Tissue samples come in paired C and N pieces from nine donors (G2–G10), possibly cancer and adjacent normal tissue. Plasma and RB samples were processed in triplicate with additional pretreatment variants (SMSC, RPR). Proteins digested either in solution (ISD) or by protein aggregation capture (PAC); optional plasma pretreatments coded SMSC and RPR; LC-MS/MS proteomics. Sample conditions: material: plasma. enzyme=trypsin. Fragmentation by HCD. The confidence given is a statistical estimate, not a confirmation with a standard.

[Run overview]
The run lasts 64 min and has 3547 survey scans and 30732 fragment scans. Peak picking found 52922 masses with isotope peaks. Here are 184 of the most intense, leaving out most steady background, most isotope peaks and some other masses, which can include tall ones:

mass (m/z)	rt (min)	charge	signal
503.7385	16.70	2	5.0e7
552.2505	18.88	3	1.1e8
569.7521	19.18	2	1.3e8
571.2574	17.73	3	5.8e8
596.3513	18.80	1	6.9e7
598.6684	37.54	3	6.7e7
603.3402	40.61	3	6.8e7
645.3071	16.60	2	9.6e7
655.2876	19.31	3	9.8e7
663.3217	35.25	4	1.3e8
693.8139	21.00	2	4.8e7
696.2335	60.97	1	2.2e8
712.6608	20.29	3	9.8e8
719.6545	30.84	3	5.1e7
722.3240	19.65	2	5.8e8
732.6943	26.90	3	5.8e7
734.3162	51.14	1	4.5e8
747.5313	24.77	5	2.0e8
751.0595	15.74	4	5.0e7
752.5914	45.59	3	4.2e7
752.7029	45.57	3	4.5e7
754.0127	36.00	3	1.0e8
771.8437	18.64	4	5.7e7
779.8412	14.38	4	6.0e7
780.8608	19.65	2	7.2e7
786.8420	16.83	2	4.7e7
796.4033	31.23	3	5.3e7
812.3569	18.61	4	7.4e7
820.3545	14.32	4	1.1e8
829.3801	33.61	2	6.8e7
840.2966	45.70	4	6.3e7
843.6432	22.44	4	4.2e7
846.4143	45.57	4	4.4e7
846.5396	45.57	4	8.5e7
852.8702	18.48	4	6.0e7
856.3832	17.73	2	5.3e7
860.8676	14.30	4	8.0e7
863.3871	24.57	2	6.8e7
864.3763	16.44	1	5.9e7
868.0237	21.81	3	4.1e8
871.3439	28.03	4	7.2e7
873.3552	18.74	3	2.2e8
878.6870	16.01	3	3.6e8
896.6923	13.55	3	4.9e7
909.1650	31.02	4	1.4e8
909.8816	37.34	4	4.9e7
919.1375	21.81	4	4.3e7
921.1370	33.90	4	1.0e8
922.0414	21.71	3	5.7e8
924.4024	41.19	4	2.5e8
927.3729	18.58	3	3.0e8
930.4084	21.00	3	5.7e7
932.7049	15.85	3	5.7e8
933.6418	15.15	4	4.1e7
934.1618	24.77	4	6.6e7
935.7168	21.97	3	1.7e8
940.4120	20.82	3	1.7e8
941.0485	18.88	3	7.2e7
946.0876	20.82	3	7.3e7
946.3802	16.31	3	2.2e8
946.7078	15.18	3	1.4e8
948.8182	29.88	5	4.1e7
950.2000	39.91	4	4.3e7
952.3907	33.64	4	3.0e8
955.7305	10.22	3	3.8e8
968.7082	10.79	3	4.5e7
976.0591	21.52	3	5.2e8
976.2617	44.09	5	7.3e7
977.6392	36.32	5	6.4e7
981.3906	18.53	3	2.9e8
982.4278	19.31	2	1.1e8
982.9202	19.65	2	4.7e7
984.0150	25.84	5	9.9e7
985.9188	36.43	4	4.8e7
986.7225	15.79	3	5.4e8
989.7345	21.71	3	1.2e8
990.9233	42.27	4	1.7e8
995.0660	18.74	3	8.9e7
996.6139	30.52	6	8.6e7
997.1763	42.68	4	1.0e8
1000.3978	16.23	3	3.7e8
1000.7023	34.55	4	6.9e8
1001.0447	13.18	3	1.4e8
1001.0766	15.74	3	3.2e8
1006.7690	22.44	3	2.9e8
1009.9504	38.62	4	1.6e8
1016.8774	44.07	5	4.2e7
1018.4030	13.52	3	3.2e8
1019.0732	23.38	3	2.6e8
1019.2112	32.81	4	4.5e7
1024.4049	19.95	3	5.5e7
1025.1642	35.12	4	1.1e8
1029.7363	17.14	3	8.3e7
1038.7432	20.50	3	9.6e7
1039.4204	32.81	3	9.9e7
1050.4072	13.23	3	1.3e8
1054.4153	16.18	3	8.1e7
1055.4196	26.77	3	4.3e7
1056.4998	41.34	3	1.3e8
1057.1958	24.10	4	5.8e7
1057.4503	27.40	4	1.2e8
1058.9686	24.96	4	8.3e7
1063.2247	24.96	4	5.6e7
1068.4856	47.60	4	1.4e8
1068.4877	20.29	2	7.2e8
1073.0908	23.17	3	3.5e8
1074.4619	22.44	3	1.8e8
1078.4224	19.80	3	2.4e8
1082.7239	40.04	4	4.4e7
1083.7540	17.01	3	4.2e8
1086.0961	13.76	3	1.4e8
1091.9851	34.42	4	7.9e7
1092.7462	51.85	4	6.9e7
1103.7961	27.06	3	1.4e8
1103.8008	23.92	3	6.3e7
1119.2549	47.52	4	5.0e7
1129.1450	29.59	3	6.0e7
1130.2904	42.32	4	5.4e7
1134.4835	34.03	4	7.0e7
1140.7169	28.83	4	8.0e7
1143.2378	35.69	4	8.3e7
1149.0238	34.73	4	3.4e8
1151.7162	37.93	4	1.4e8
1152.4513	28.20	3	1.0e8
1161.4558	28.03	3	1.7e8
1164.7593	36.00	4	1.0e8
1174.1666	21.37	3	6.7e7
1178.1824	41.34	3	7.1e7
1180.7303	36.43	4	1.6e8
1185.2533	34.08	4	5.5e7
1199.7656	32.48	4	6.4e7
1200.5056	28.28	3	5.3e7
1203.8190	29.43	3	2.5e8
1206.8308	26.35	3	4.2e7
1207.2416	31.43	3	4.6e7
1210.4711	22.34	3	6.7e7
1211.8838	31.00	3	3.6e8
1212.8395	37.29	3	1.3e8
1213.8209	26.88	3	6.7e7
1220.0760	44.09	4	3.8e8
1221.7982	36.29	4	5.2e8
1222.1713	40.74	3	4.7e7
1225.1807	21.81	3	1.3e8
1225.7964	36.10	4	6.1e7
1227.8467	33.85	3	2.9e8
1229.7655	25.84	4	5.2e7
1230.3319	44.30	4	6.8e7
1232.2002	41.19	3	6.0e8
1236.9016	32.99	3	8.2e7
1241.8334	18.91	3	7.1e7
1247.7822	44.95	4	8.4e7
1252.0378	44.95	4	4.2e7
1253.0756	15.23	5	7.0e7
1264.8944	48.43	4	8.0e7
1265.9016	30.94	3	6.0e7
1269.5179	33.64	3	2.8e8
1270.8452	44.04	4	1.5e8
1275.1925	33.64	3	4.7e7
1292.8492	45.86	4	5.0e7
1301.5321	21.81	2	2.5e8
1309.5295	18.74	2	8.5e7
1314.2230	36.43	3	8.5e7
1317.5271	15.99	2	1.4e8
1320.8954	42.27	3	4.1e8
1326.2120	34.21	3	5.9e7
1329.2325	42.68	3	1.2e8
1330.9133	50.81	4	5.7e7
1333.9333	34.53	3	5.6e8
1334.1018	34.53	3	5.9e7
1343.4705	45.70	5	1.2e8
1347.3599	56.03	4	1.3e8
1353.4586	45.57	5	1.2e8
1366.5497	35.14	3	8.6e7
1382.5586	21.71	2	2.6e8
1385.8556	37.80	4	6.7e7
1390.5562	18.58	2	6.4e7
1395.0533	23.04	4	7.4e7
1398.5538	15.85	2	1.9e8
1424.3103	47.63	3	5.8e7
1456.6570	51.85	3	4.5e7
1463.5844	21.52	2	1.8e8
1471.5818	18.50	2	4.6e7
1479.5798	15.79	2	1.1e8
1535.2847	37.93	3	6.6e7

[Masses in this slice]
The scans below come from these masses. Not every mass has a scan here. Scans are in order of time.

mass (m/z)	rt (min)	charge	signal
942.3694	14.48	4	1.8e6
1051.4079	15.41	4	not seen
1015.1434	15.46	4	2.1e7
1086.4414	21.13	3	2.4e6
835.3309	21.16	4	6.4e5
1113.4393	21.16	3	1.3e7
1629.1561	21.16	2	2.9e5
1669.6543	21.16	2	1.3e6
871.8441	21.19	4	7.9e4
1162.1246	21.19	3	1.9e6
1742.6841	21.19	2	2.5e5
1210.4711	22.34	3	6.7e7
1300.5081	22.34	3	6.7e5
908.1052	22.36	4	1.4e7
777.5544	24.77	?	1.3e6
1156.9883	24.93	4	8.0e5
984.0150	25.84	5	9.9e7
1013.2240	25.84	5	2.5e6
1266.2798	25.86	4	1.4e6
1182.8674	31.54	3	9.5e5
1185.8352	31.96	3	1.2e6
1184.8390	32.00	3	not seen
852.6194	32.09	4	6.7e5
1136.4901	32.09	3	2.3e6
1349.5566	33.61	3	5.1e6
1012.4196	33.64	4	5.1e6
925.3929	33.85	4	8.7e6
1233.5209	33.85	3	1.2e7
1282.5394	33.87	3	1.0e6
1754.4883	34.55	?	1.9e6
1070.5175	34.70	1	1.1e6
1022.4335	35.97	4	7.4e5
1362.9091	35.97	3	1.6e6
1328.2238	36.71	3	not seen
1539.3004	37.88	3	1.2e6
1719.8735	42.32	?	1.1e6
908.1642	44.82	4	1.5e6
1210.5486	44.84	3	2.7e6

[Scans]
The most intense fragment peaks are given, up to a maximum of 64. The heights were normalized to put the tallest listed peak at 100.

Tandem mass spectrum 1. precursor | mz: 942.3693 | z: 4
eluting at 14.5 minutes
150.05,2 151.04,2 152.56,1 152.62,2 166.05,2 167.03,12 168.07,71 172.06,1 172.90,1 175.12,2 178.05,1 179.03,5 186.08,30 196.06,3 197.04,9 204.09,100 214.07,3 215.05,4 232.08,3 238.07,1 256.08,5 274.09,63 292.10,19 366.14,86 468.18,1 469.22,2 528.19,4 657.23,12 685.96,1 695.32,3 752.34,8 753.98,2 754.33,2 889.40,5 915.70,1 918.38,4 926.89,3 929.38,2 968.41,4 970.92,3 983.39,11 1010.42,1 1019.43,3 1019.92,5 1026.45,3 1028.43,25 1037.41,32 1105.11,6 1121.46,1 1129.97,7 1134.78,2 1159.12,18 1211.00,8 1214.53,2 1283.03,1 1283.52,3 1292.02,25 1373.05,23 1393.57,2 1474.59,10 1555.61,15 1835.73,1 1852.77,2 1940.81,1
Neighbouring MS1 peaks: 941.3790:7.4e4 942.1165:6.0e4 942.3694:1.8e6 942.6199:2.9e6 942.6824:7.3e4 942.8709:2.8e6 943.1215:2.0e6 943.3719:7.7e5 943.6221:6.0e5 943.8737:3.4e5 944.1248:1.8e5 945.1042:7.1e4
Match: no reliable match

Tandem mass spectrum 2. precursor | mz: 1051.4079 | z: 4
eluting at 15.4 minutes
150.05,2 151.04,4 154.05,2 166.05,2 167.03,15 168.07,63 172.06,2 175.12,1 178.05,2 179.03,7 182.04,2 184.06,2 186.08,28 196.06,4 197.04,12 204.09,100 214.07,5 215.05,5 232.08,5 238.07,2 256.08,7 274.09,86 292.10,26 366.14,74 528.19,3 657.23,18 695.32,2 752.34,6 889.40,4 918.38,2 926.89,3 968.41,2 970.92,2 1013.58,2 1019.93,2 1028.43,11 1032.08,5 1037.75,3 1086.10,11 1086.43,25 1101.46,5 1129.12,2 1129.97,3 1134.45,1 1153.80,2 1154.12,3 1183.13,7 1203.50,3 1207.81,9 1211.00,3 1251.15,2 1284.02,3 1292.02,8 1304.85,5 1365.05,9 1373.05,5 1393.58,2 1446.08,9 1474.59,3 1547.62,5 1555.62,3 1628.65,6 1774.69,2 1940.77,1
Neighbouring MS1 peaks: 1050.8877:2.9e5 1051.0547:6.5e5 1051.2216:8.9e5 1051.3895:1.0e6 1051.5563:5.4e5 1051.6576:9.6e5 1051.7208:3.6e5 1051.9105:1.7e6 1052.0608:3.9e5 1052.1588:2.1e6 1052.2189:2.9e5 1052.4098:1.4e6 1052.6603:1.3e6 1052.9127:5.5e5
Match: unknown

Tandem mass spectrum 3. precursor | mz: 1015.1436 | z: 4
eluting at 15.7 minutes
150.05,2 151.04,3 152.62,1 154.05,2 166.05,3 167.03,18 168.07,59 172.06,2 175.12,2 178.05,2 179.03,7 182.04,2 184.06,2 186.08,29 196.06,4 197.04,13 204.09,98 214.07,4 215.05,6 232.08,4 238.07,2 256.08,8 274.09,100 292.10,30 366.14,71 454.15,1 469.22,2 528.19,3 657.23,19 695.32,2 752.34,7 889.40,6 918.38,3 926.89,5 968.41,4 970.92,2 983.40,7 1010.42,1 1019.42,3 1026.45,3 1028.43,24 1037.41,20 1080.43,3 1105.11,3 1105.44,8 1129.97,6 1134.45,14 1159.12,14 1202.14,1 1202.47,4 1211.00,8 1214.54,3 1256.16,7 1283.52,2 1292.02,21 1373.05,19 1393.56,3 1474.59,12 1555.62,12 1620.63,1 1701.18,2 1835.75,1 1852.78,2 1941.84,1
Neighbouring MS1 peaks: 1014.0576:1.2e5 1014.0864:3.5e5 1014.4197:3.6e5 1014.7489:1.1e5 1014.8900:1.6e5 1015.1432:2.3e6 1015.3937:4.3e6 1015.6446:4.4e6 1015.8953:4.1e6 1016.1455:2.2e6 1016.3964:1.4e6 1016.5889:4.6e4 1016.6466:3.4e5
Match: unknown

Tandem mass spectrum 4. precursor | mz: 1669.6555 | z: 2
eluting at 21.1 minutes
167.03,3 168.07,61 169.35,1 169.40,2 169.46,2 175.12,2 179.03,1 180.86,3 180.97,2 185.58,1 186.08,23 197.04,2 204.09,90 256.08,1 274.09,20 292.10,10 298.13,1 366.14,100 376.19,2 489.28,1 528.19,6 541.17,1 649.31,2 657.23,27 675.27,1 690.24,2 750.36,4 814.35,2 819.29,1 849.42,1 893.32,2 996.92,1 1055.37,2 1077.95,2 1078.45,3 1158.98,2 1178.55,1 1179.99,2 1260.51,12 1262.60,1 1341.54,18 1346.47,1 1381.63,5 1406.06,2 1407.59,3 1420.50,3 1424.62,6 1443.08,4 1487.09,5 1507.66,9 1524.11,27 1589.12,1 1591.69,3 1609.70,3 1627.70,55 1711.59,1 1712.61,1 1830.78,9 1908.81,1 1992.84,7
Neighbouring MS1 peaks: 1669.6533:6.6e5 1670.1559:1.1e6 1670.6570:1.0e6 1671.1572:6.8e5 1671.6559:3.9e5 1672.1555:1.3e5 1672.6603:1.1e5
Match: MDGASN(HexNAc4Hex5NeuAc1)VTC(cam)INSR - strong, 90%
Labelled peaks: 366.14 oxonium HexHexNAc | 204.09 oxonium HexNAc | 168.07 oxonium HexNAc-2H2O | 1627.70 Y1 | 657.23 oxonium HexHexNAcNeuAc | 186.08 oxonium HexNAc-H2O | 274.09 oxonium NeuAc-H2O | 292.10 oxonium NeuAc | 1830.78 Y2 | 1992.84 Y3 | 528.19 oxonium Hex2HexNAc | 1424.62 Y0 | 750.36 y6 | 1078.45 Y4++ 13C | 649.31 y5 | 175.12 y1 | 1158.98 Y5++ | 1077.95 Y4++ | 376.19 y3 | 814.35 Y1++ | 849.42 y7 | 489.28 y4 | 675.27 b7 | 1178.55 y11 | 996.92 Y3++

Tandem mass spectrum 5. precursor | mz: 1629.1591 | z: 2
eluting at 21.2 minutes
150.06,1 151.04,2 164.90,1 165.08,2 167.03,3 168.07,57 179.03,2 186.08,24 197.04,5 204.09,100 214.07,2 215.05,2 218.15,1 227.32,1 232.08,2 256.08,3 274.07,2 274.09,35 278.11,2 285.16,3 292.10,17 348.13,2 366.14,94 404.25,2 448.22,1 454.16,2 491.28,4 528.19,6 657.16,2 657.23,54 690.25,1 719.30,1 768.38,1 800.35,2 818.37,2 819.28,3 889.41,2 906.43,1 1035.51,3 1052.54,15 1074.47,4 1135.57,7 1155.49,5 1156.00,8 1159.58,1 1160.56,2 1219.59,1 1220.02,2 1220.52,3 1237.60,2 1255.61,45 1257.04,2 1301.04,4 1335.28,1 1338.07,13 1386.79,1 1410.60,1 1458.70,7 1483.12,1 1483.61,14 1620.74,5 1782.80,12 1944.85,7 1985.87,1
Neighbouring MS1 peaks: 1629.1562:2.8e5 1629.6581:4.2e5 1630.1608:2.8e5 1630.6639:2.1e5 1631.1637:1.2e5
Match: GINYN(HexNAc4Hex5NeuAc2)SSVAK - strong, 90%
Labelled peaks: 204.09 oxonium HexNAc | 366.14 oxonium HexHexNAc | 168.07 oxonium HexNAc-2H2O | 657.23 oxonium HexHexNAcNeuAc | 1255.61 Y1 | 274.09 oxonium NeuAc-H2O | 186.08 oxonium HexNAc-H2O | 292.10 oxonium NeuAc | 1052.54 Y0 | 1782.80 Y4 | 1458.70 Y2 | 1944.85 Y5 | 528.19 oxonium Hex2HexNAc | 1620.74 Y3 | 491.28 y5 | 285.16 b3 | 278.11 int NY | 818.37 b8-NH3 | 404.25 y4 | 889.41 b9-NH3 | 768.38 y7 | 218.15 y2 | 719.30 b7-NH3 | 906.43 b9 | 448.22 b4

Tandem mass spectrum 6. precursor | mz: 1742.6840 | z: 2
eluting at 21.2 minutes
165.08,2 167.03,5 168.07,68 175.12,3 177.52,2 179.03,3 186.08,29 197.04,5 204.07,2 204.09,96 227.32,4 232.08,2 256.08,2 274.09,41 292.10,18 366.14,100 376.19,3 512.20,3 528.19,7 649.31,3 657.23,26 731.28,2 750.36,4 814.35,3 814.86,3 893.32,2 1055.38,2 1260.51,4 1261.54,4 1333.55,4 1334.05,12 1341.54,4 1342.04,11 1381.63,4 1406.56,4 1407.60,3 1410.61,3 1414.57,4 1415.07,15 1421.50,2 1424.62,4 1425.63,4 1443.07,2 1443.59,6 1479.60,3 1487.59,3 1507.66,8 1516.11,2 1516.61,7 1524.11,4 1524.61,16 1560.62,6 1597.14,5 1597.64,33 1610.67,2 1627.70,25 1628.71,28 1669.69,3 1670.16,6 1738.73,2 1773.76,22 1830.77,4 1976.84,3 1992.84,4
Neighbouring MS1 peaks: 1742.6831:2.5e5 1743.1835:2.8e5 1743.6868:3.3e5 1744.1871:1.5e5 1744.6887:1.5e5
Match: MDGASN(HexNAc4Hex5Fuc1NeuAc1)VTC(cam)INSR - strong, 90%
Labelled peaks: 366.14 oxonium HexHexNAc | 204.09 oxonium HexNAc | 168.07 oxonium HexNAc-2H2O | 274.09 oxonium NeuAc-H2O | 186.08 oxonium HexNAc-H2O | 1628.71 Y1 13C | 657.23 oxonium HexHexNAcNeuAc | 1627.70 Y1 | 1773.76 Y1+Fuc | 292.10 oxonium NeuAc | 528.19 oxonium Hex2HexNAc | 1425.63 Y0 13C | 750.36 y6 | 1992.84 Y3 | 1424.62 Y0 | 1830.77 Y2 | 512.20 oxonium HexHexNAcFuc | 649.31 y5 | 1976.84 Y2+Fuc | 814.86 Y1++ 13C | 814.35 Y1++ | 175.12 y1 | 376.19 y3

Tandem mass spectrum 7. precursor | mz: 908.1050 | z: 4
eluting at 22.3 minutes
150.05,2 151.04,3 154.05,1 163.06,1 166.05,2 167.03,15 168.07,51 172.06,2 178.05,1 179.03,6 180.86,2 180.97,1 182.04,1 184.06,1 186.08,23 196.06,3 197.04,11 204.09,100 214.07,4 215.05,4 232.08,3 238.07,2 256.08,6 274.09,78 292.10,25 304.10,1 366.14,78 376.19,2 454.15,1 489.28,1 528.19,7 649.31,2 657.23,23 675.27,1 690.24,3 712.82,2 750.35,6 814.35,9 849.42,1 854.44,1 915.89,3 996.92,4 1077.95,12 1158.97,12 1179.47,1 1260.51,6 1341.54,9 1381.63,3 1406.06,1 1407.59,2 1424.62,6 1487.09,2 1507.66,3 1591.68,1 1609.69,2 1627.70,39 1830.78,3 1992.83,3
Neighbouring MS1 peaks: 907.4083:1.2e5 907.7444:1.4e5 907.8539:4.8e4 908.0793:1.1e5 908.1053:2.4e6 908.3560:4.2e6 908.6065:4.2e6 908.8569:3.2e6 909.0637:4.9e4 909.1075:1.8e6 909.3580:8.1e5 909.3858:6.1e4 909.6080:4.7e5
Match: MDGASN(HexNAc4Hex5NeuAc2)VTC(cam)INSR - strong, 90%
Labelled peaks: 204.09 oxonium HexNAc | 366.14 oxonium HexHexNAc | 274.09 oxonium NeuAc-H2O | 168.07 oxonium HexNAc-2H2O | 1627.70 Y1 | 292.10 oxonium NeuAc | 186.08 oxonium HexNAc-H2O | 657.23 oxonium HexHexNAcNeuAc | 1158.97 Y5++ | 1077.95 Y4++ | 814.35 Y1++ | 528.19 oxonium Hex2HexNAc | 1424.62 Y0 | 750.35 y6 | 996.92 Y3++ | 915.89 Y2++ | 1830.78 Y2 | 1992.83 Y3 | 376.19 y3 | 649.31 y5 | 712.82 Y0++ | 849.42 y7 | 304.10 b3 | 489.28 y4 | 675.27 b7

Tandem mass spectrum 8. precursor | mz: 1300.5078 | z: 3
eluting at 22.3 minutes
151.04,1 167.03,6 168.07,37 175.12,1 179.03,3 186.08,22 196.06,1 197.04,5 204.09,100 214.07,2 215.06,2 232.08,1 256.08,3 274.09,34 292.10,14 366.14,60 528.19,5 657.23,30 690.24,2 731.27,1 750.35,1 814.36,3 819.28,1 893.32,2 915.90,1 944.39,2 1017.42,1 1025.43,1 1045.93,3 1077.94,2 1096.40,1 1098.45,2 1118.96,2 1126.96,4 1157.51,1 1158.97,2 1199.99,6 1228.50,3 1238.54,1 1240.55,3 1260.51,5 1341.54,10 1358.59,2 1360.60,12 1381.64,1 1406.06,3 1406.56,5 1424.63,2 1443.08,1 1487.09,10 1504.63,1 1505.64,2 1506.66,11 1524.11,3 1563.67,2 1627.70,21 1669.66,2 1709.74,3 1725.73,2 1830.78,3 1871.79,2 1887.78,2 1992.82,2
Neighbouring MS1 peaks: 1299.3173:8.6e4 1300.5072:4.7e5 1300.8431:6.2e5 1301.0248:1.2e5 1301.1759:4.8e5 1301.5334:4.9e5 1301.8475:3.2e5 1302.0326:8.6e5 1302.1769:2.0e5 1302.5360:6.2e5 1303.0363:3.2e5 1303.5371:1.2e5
Match: unassigned

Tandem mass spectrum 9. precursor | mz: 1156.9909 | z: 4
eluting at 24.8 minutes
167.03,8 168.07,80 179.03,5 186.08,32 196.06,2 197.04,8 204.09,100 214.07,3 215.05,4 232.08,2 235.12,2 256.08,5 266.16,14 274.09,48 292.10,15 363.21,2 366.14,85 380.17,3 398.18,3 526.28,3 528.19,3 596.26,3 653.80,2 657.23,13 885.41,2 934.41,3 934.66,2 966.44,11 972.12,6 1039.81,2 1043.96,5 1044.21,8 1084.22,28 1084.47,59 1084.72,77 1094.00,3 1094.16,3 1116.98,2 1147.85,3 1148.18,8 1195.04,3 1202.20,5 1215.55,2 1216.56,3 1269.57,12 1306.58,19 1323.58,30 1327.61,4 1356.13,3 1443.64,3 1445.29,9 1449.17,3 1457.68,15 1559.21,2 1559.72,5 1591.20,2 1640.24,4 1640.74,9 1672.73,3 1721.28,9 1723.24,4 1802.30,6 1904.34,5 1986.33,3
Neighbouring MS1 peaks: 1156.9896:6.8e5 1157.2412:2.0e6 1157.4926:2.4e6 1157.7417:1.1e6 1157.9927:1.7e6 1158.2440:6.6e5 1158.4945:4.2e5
Match: YPHKPEINSTTHPGADLQENFC(cam)R, carrying an N-glycan of composition HexNAc4Hex5NeuAc1 (+1913.677 Da) at an undetermined site - strong, 90%
Labelled peaks: 204.09 oxonium HexNAc | 366.14 oxonium HexHexNAc | 168.07 oxonium HexNAc-2H2O | 274.09 oxonium NeuAc-H2O | 186.08 oxonium HexNAc-H2O | 1306.58 y11 | 292.10 oxonium NeuAc | 1457.68 Y1++ | 266.16 int HK | 657.23 oxonium HexHexNAcNeuAc | 966.44 y7 | 1721.28 Y4++ | 1640.74 Y3++ 13C | 1148.18 Y4+++ 13C | 1802.30 Y5++ | 972.12 Y1+++ | 1559.72 Y2++ 13C | 1640.24 Y3++ | 528.19 oxonium Hex2HexNAc | 380.17 b3-H2O | 398.18 b3 | 596.26 y4 | 1147.85 Y4+++ | 526.28 b4 | 1356.13 Y0++ | 1443.64 y12 | 1039.81 Y2+++ | 235.12 int PH | 653.80 y11++ | 1559.21 Y2++ | 363.21 int PHK

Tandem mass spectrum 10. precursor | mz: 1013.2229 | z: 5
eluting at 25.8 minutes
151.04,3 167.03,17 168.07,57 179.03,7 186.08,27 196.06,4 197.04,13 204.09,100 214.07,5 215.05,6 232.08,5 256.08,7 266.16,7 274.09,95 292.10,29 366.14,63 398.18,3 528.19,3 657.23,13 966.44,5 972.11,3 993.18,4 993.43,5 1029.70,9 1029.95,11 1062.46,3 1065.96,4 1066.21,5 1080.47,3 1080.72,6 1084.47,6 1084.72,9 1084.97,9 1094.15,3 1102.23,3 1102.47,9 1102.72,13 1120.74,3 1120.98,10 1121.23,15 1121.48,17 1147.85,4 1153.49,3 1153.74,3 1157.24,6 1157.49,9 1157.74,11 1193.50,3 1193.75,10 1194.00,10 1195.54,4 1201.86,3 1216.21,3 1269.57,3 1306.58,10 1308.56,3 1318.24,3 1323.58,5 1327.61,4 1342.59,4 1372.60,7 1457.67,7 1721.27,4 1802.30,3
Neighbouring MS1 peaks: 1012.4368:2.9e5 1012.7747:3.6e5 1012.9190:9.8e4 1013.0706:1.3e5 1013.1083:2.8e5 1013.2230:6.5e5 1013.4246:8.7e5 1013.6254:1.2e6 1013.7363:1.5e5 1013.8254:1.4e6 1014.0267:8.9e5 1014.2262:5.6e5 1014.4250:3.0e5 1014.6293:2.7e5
Match: none found

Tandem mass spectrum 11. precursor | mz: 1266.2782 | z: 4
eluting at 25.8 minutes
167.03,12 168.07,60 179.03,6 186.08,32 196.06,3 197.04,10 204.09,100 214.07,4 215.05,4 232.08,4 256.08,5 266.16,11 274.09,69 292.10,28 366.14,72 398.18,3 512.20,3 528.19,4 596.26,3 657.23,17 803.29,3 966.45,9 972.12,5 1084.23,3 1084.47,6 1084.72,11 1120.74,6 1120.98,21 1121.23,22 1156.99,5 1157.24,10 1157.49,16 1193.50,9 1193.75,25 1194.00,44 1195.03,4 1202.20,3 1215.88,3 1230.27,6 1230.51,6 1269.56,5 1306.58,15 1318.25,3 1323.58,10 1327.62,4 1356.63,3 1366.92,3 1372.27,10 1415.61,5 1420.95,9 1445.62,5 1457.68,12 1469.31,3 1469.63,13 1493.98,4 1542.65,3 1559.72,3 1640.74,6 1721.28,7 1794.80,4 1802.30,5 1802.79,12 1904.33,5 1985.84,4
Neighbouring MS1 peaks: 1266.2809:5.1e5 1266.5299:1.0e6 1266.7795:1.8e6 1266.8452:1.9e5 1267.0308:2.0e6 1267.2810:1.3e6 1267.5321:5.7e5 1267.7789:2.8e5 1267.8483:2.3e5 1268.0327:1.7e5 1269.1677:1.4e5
Match: unassigned

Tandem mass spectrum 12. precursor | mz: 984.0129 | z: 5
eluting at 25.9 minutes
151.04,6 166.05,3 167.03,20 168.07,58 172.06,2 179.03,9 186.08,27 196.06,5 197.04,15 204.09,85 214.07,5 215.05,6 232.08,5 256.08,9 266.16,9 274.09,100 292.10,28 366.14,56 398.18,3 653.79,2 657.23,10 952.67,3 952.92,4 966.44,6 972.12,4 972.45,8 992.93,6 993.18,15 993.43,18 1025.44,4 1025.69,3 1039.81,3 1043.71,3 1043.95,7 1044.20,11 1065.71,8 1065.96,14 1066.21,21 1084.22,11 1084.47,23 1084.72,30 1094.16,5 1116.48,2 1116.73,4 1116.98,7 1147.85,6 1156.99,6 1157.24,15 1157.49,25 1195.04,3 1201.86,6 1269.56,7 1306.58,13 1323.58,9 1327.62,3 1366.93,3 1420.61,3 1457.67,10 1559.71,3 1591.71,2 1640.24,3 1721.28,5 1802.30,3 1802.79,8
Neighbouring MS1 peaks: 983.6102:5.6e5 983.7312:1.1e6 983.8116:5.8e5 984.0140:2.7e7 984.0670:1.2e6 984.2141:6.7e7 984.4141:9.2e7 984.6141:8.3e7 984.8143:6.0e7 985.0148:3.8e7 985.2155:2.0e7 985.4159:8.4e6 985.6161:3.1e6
Match: no peptide assigned

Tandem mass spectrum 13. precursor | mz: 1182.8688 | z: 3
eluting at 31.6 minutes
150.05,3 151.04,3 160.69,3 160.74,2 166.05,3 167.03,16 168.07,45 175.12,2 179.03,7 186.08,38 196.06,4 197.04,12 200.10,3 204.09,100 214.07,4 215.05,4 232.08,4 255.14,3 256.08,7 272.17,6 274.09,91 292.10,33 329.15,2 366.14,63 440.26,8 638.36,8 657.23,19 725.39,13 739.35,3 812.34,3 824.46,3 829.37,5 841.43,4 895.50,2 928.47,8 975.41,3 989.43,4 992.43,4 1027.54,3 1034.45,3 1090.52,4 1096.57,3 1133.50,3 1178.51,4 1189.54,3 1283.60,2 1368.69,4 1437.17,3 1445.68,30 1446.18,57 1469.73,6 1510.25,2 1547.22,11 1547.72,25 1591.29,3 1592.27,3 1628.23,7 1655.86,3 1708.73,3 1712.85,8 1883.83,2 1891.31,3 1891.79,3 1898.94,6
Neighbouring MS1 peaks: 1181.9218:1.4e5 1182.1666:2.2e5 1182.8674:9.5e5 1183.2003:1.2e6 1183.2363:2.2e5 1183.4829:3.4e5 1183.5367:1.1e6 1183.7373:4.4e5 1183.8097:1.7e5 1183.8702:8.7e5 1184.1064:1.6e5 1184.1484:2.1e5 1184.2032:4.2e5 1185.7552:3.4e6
Match: NLMAM(ox)AQETGDNLY(ph)WGSVTGSQSNAVSPTPAPR - weak, 40%; or NLM(ox)AMAQETGDNLY(ph)WGSVTGSQSNAVSPTPAPR - weak, 40%; or NLM(ox)AMAQET(ph)GDNLYWGSVTGSQSNAVSPTPAPR - very weak, 5%
Labelled peaks for the leading candidate: 725.39 y7 | 440.26 y4 | 638.36 y6 | 1712.85 y18 | 1898.94 y19 | 1469.73 y15 | 272.17 y2 | 1368.69 y14 | 824.46 y8 | 1096.57 y11 | 255.14 y2-NH3 | 895.50 y9 | 175.12 y1

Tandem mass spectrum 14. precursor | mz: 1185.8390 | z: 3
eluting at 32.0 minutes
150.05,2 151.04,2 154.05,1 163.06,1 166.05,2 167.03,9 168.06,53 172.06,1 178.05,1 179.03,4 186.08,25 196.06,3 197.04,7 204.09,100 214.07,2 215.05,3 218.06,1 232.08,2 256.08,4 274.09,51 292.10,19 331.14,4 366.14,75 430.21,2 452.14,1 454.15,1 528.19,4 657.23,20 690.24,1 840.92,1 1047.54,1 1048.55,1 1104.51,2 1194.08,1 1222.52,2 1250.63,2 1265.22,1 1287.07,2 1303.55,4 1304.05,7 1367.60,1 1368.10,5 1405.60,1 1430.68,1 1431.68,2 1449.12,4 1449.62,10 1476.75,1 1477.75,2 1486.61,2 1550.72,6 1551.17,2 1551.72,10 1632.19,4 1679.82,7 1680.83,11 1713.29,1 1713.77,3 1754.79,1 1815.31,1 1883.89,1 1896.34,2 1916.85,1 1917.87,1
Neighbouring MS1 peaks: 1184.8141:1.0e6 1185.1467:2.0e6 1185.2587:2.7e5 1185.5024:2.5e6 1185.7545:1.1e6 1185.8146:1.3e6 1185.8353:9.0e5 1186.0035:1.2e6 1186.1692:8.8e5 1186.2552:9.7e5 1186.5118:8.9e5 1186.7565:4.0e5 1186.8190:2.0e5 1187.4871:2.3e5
Match: C(cam)GLVPVLAENYNK carrying about 2077 Da of N-glycan of unsettled composition, taking the precursor as the M+2 isotope peak - strong, 90%
Labelled peaks: 204.09 oxonium HexNAc | 366.14 oxonium HexHexNAc | 168.06 oxonium HexNAc-2H2O | 186.08 oxonium HexNAc-H2O | 1680.83 Y1 13C | 1679.82 Y1 | 528.19 oxonium Hex2HexNAc | 331.14 b3 | 1477.75 Y0 13C | 430.21 b4 | 1476.75 Y0 | 1048.55 y9 13C | 218.06 b2 | 1047.54 y9

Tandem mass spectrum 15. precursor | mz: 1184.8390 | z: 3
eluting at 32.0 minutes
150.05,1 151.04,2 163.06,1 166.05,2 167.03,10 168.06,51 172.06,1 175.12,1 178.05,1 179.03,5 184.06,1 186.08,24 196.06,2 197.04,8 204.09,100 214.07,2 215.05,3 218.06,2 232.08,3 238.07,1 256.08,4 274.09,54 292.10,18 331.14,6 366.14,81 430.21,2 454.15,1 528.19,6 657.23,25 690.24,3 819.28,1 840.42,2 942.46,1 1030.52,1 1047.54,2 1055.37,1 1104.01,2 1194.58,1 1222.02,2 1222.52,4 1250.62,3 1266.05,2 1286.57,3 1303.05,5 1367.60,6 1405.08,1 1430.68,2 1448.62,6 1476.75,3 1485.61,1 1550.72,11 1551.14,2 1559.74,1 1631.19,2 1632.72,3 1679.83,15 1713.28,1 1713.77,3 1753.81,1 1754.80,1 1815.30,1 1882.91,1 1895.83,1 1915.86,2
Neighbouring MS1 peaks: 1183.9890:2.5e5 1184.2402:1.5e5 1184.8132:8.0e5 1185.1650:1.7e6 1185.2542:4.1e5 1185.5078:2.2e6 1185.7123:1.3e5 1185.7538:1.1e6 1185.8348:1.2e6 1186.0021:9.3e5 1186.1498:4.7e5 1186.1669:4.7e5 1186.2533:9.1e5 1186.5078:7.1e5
Match: C(cam)GLVPVLAENYN(HexNAc4Hex6NeuAc1)K - strong, 90%
Labelled peaks: 204.09 oxonium HexNAc | 366.14 oxonium HexHexNAc | 274.09 oxonium NeuAc-H2O | 168.06 oxonium HexNAc-2H2O | 657.23 oxonium HexHexNAcNeuAc | 186.08 oxonium HexNAc-H2O | 292.10 oxonium NeuAc | 1679.83 Y1 | 331.14 b3 | 528.19 oxonium Hex2HexNAc | 1476.75 Y0 | 840.42 Y1++ | 430.21 b4 | 1047.54 y9 | 218.06 b2 | 1104.01 Y4++ | 1882.91 Y2 | 1030.52 y9-NH3

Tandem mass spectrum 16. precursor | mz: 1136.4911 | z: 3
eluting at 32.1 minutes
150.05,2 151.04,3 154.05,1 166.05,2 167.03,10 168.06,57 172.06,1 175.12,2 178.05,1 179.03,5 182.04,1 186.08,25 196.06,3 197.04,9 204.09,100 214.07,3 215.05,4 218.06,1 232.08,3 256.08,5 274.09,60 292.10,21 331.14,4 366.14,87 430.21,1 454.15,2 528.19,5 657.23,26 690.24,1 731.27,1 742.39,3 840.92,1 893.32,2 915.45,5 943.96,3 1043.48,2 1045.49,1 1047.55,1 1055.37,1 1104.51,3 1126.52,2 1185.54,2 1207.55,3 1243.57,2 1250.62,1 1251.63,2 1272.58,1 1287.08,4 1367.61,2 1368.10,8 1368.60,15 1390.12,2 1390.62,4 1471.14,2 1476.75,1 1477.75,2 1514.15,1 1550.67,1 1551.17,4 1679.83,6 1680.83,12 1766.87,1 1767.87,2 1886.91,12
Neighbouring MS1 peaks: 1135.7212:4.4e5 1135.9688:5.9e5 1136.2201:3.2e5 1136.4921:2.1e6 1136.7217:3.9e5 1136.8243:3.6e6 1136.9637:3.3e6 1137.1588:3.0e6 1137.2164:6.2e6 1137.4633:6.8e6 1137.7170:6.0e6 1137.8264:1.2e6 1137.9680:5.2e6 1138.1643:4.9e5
Match: C(cam)GLVPVLAENYNK plus an N-glycan near 1931 Da; its composition is open - strong, 90%
Labelled peaks: 204.09 oxonium HexNAc | 366.14 oxonium HexHexNAc | 168.06 oxonium HexNAc-2H2O | 186.08 oxonium HexNAc-H2O | 1680.83 Y1 13C | 1679.83 Y1 | 528.19 oxonium Hex2HexNAc | 331.14 b3 | 1477.75 Y0 13C | 1476.75 Y0 | 430.21 b4 | 1047.55 y9 | 218.06 b2

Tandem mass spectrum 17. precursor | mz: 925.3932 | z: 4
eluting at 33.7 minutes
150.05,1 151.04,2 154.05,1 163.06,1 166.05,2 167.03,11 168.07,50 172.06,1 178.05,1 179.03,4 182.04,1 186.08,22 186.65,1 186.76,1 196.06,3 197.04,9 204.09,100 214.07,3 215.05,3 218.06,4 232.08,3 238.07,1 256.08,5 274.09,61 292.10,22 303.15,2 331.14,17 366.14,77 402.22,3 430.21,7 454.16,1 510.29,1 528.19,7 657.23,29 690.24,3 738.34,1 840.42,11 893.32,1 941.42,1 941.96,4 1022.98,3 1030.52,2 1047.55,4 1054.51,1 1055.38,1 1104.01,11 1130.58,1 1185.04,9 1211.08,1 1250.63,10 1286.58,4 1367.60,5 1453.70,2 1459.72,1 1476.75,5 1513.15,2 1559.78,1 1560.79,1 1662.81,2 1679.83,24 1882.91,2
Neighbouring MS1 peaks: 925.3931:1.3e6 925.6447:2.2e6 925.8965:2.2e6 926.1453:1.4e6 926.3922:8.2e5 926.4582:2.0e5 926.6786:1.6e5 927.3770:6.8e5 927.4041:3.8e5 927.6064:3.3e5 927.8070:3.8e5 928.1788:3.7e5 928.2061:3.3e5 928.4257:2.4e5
Match: C(cam)GLVPVLAENYNK plus an N-glycan near 2222 Da; its composition is open - strong, 90%
Labelled peaks: 204.09 oxonium HexNAc | 366.14 oxonium HexHexNAc | 274.09 oxonium NeuAc-H2O | 168.07 oxonium HexNAc-2H2O | 657.23 oxonium HexHexNAcNeuAc | 1679.83 Y1 | 292.10 oxonium NeuAc | 186.08 oxonium HexNAc-H2O | 331.14 b3 | 840.42 Y1++ | 1104.01 Y4++ | 1185.04 Y5++ | 528.19 oxonium Hex2HexNAc | 430.21 b4 | 1476.75 Y0 | 1047.55 y9 | 218.06 b2 | 941.96 Y2++ | 1022.98 Y3++ | 402.22 a4 | 303.15 a3 | 1030.52 y9-NH3 | 1882.91 Y2 | 510.29 int PVLAE | 738.34 y6

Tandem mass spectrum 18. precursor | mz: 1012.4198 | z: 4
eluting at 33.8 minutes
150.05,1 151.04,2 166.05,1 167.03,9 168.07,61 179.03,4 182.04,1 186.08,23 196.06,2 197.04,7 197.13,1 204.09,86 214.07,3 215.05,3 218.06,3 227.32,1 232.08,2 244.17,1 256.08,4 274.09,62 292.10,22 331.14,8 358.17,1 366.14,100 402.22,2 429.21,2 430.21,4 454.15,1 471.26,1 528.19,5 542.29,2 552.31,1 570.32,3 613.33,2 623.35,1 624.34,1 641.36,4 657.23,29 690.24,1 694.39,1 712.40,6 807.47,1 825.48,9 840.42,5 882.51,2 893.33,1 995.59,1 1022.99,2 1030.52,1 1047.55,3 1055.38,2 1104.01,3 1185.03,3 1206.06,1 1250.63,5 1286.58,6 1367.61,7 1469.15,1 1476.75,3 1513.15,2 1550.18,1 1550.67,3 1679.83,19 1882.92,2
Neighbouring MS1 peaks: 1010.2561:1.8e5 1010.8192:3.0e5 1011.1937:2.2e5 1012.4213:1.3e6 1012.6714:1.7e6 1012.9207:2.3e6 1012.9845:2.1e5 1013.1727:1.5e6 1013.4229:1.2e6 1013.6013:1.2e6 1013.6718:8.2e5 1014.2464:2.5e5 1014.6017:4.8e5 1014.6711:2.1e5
Match: C(cam)GLVPVLAENYN(HexNAc5Hex6NeuAc2)K - strong, 90%
Labelled peaks: 366.14 oxonium HexHexNAc | 204.09 oxonium HexNAc | 274.09 oxonium NeuAc-H2O | 168.07 oxonium HexNAc-2H2O | 657.23 oxonium HexHexNAcNeuAc | 186.08 oxonium HexNAc-H2O | 292.10 oxonium NeuAc | 1679.83 Y1 | 331.14 b3 | 840.42 Y1++ | 528.19 oxonium Hex2HexNAc | 430.21 b4 | 1476.75 Y0 | 1185.03 Y5++ | 1104.01 Y4++ | 1047.55 y9 | 218.06 b2 | 1882.92 Y2 | 1022.99 Y3++ | 402.22 a4 | 1030.52 y9-NH3 | 624.34 int PVLAEN | 197.13 int VP

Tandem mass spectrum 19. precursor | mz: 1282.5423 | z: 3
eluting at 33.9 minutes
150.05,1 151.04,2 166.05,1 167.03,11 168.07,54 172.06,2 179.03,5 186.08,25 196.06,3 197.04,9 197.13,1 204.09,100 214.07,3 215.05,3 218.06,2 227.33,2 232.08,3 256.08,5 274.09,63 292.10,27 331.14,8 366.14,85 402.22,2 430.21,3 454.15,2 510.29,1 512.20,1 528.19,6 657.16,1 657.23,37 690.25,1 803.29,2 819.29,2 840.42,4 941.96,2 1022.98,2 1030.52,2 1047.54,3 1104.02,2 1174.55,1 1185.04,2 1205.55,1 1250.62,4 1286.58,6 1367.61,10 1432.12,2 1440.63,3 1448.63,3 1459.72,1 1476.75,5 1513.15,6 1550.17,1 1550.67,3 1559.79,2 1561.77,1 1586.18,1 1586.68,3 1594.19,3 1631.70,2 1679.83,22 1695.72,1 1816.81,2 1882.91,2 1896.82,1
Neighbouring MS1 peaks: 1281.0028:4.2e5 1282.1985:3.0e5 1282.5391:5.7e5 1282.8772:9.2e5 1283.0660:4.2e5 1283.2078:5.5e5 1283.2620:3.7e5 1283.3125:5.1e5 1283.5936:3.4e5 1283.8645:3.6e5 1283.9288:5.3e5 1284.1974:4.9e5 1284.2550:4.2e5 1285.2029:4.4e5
Match: C(cam)GLVPVLAENYNK with an N-glycan of about 2368 Da, composition not settled, taking the precursor as the M+1 isotope peak - strong, 90%
Labelled peaks: 204.09 oxonium HexNAc | 366.14 oxonium HexHexNAc | 274.09 oxonium NeuAc-H2O | 168.07 oxonium HexNAc-2H2O | 657.23 oxonium HexHexNAcNeuAc | 292.10 oxonium NeuAc | 186.08 oxonium HexNAc-H2O | 1679.83 Y1 | 331.14 b3 | 528.19 oxonium Hex2HexNAc | 1476.75 Y0 | 840.42 Y1++ | 430.21 b4 | 1047.54 y9 | 1104.02 Y4++ | 218.06 b2 | 1030.52 y9-NH3 | 1882.91 Y2 | 1185.04 Y5++ | 1022.98 Y3++ | 402.22 a4 | 941.96 Y2++ | 510.29 int PVLAE | 512.20 oxonium HexHexNAcFuc | 197.13 int VP

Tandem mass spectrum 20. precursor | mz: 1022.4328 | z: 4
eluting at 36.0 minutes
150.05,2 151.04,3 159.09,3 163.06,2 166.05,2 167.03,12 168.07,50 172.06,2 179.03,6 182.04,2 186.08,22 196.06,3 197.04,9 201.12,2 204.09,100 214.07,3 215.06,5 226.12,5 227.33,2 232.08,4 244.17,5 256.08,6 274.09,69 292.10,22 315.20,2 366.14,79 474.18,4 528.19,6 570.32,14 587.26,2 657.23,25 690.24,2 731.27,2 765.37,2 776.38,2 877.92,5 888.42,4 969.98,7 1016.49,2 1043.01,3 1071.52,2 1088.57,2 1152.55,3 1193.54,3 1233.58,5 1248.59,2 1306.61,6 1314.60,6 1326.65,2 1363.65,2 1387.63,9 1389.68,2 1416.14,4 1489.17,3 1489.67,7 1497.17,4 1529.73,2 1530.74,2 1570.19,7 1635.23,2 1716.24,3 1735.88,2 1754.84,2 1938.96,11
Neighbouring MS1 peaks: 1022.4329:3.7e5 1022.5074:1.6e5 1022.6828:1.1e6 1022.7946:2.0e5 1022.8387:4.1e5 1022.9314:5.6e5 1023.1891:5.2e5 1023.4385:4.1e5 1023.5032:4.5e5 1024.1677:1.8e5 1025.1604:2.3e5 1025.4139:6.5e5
Match: ALPQPQN(HexNAc4Hex5Fuc1NeuAc2)VTSLLGC(cam)TH - strong, 90%
Labelled peaks: 204.09 oxonium HexNAc | 366.14 oxonium HexHexNAc | 274.09 oxonium NeuAc-H2O | 168.07 oxonium HexNAc-2H2O | 657.23 oxonium HexHexNAcNeuAc | 186.08 oxonium HexNAc-H2O | 292.10 oxonium NeuAc | 1938.96 Y1 | 969.98 Y1++ | 528.19 oxonium Hex2HexNAc | 1314.60 Y5++ | 1233.58 Y4++ | 226.12 int PQ | 888.42 y8 | 474.18 y4 | 1043.01 Y1+Fuc++ | 1152.55 Y3++ | 1735.88 Y0 | 1071.52 Y2++ | 587.26 y5 | 201.12 int VT | 776.38 y14++ | 1326.65 y12

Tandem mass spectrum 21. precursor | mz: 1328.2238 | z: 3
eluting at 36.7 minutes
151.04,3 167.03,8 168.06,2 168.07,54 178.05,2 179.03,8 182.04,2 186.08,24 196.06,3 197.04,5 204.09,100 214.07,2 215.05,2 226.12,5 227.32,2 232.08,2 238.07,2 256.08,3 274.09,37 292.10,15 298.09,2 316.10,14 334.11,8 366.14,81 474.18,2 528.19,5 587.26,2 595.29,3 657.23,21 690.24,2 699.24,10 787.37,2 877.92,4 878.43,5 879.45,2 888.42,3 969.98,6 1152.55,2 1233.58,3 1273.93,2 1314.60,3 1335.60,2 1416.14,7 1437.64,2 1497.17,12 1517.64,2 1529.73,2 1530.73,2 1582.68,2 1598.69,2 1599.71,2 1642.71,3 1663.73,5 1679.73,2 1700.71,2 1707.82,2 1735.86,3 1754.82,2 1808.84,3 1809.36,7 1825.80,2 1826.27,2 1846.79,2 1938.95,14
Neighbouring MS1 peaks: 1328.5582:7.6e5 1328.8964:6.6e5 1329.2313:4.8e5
Match: ALPQPQN(HexNAc5Hex4NeuAc2)VTSLLGC(cam)TH isolated at M+1 - strong, 90%
Labelled peaks: 204.09 oxonium HexNAc | 366.14 oxonium HexHexNAc | 168.07 oxonium HexNAc-2H2O | 274.09 oxonium NeuAc-H2O | 186.08 oxonium HexNAc-H2O | 657.23 oxonium HexHexNAcNeuAc | 292.10 oxonium NeuAc | 1938.95 Y1 | 969.98 Y1++ | 226.12 int PQ | 528.19 oxonium Hex2HexNAc | 1233.58 Y4++ | 1735.86 Y0 | 888.42 y8 | 1314.60 Y5++ | 587.26 y5 | 474.18 y4 | 787.37 y7 | 1152.55 Y3++

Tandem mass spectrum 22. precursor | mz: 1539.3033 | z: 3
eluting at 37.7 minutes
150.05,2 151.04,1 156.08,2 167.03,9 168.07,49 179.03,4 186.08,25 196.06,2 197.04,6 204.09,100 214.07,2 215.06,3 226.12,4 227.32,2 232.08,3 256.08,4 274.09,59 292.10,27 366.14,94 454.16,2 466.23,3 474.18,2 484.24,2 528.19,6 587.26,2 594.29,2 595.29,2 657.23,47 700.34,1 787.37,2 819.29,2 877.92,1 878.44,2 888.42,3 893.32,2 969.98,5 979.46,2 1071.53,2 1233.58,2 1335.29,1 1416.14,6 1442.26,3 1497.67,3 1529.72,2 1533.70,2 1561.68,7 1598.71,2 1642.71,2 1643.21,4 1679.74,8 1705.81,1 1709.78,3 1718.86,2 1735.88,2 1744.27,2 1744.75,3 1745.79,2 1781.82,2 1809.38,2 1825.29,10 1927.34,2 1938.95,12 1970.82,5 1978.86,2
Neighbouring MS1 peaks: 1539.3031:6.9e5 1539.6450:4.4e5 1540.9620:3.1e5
Match: ALPQPQNVTSLLGC(cam)TH, glycosylated (about 2880 Da of glycan, composition uncertain) - strong, 90%
Labelled peaks: 204.09 oxonium HexNAc | 366.14 oxonium HexHexNAc | 168.07 oxonium HexNAc-2H2O | 186.08 oxonium HexNAc-H2O | 1938.95 Y1 | 528.19 oxonium Hex2HexNAc | 969.98 Y1++ | 226.12 int PQ | 888.42 y8 | 1735.88 Y0 | 1071.53 Y2++ | 474.18 y4 | 587.26 y5 | 787.37 y7 | 156.08 y1 | 700.34 y6

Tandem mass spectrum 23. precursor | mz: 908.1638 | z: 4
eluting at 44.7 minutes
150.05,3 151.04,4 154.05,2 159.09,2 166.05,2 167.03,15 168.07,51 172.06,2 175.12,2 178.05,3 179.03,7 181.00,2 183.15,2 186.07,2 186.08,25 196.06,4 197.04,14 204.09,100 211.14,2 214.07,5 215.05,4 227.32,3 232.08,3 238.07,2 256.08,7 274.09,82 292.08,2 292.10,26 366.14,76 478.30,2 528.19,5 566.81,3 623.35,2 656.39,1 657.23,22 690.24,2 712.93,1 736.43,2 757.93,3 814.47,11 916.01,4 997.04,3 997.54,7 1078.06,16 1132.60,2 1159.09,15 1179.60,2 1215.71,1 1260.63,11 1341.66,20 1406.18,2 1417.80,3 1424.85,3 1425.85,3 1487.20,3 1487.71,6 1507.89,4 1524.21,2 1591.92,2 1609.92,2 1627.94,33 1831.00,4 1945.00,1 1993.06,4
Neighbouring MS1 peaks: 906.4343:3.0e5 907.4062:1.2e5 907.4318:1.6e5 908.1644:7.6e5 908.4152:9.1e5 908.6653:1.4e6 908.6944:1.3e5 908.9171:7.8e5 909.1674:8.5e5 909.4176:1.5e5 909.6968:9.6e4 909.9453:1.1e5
Match: LPPGLLAN(HexNAc4Hex5NeuAc2)FTLLR - strong, 90%
Labelled peaks: 204.09 oxonium HexNAc | 274.09 oxonium NeuAc-H2O | 366.14 oxonium HexHexNAc | 168.07 oxonium HexNAc-2H2O | 1627.94 Y1 | 292.10 oxonium NeuAc | 186.08 oxonium HexNAc-H2O | 657.23 oxonium HexHexNAcNeuAc | 1078.06 Y4++ | 1159.09 Y5++ | 814.47 Y1++ | 997.54 Y3++ 13C | 528.19 oxonium Hex2HexNAc | 916.01 Y2++ | 1993.06 Y3 | 1831.00 Y2 | 1425.85 Y0 13C | 1424.85 Y0 | 997.04 Y3++ | 183.15 a2 | 175.12 y1 | 211.14 b2 | 478.30 b5 | 712.93 Y0++ | 656.39 y12++

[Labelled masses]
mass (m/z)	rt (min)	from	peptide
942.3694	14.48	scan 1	unlabelled
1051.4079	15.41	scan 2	unlabelled
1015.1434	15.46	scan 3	unlabelled
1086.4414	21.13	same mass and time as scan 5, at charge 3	GINYN(HexNAc4Hex5NeuAc2)SSVAK
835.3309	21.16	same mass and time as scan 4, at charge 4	MDGASN(HexNAc4Hex5NeuAc1)VTC(cam)INSR
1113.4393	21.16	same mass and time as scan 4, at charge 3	MDGASN(HexNAc4Hex5NeuAc1)VTC(cam)INSR
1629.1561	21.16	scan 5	GINYN(HexNAc4Hex5NeuAc2)SSVAK
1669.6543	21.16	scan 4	MDGASN(HexNAc4Hex5NeuAc1)VTC(cam)INSR
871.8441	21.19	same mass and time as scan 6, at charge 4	MDGASN(HexNAc4Hex5Fuc1NeuAc1)VTC(cam)INSR
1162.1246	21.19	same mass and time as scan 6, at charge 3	MDGASN(HexNAc4Hex5Fuc1NeuAc1)VTC(cam)INSR
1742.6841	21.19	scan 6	MDGASN(HexNAc4Hex5Fuc1NeuAc1)VTC(cam)INSR
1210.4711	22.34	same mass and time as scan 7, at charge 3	MDGASN(HexNAc4Hex5NeuAc2)VTC(cam)INSR
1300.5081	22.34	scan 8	unlabelled
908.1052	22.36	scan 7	MDGASN(HexNAc4Hex5NeuAc2)VTC(cam)INSR
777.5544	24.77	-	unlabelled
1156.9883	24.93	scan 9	YPHKPEINSTTHPGADLQENFC(cam)R with an N-glycan of composition HexNAc4Hex5NeuAc1 (+1913.677 Da); the site is not settled
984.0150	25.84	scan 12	unlabelled
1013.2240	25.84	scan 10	unlabelled
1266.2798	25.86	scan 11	unlabelled
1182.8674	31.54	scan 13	NLMAM(ox)AQETGDNLY(ph)WGSVTGSQSNAVSPTPAPR (site uncertain)
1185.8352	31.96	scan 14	C(cam)GLVPVLAENYNK with an N-glycan of about 2077 Da, composition not settled, taking the precursor as the M+2 isotope peak
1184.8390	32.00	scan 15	C(cam)GLVPVLAENYN(HexNAc4Hex6NeuAc1)K
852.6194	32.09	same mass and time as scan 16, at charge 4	C(cam)GLVPVLAENYNK, glycosylated (about 1931 Da of glycan, composition uncertain)
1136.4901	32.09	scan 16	C(cam)GLVPVLAENYNK, glycosylated (about 1931 Da of glycan, composition uncertain)
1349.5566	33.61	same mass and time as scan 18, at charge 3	C(cam)GLVPVLAENYN(HexNAc5Hex6NeuAc2)K
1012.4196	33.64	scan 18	C(cam)GLVPVLAENYN(HexNAc5Hex6NeuAc2)K
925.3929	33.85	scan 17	C(cam)GLVPVLAENYNK, glycosylated (about 2222 Da of glycan, composition uncertain)
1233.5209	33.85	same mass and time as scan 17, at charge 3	C(cam)GLVPVLAENYNK carrying about 2222 Da of N-glycan of unsettled composition
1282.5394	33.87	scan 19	C(cam)GLVPVLAENYNK with an N-glycan of about 2368 Da, composition not settled, taking the precursor as the M+1 isotope peak
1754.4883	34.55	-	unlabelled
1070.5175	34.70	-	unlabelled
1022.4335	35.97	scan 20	ALPQPQN(HexNAc4Hex5Fuc1NeuAc2)VTSLLGC(cam)TH
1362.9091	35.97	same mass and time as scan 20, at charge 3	ALPQPQN(HexNAc4Hex5Fuc1NeuAc2)VTSLLGC(cam)TH
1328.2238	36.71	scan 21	ALPQPQN(HexNAc5Hex4NeuAc2)VTSLLGC(cam)TH isolated at M+1
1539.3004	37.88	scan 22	ALPQPQNVTSLLGC(cam)TH, glycosylated (about 2880 Da of glycan, composition uncertain)
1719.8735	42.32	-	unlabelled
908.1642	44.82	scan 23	LPPGLLAN(HexNAc4Hex5NeuAc2)FTLLR
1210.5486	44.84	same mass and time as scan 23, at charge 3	LPPGLLAN(HexNAc4Hex5NeuAc2)FTLLR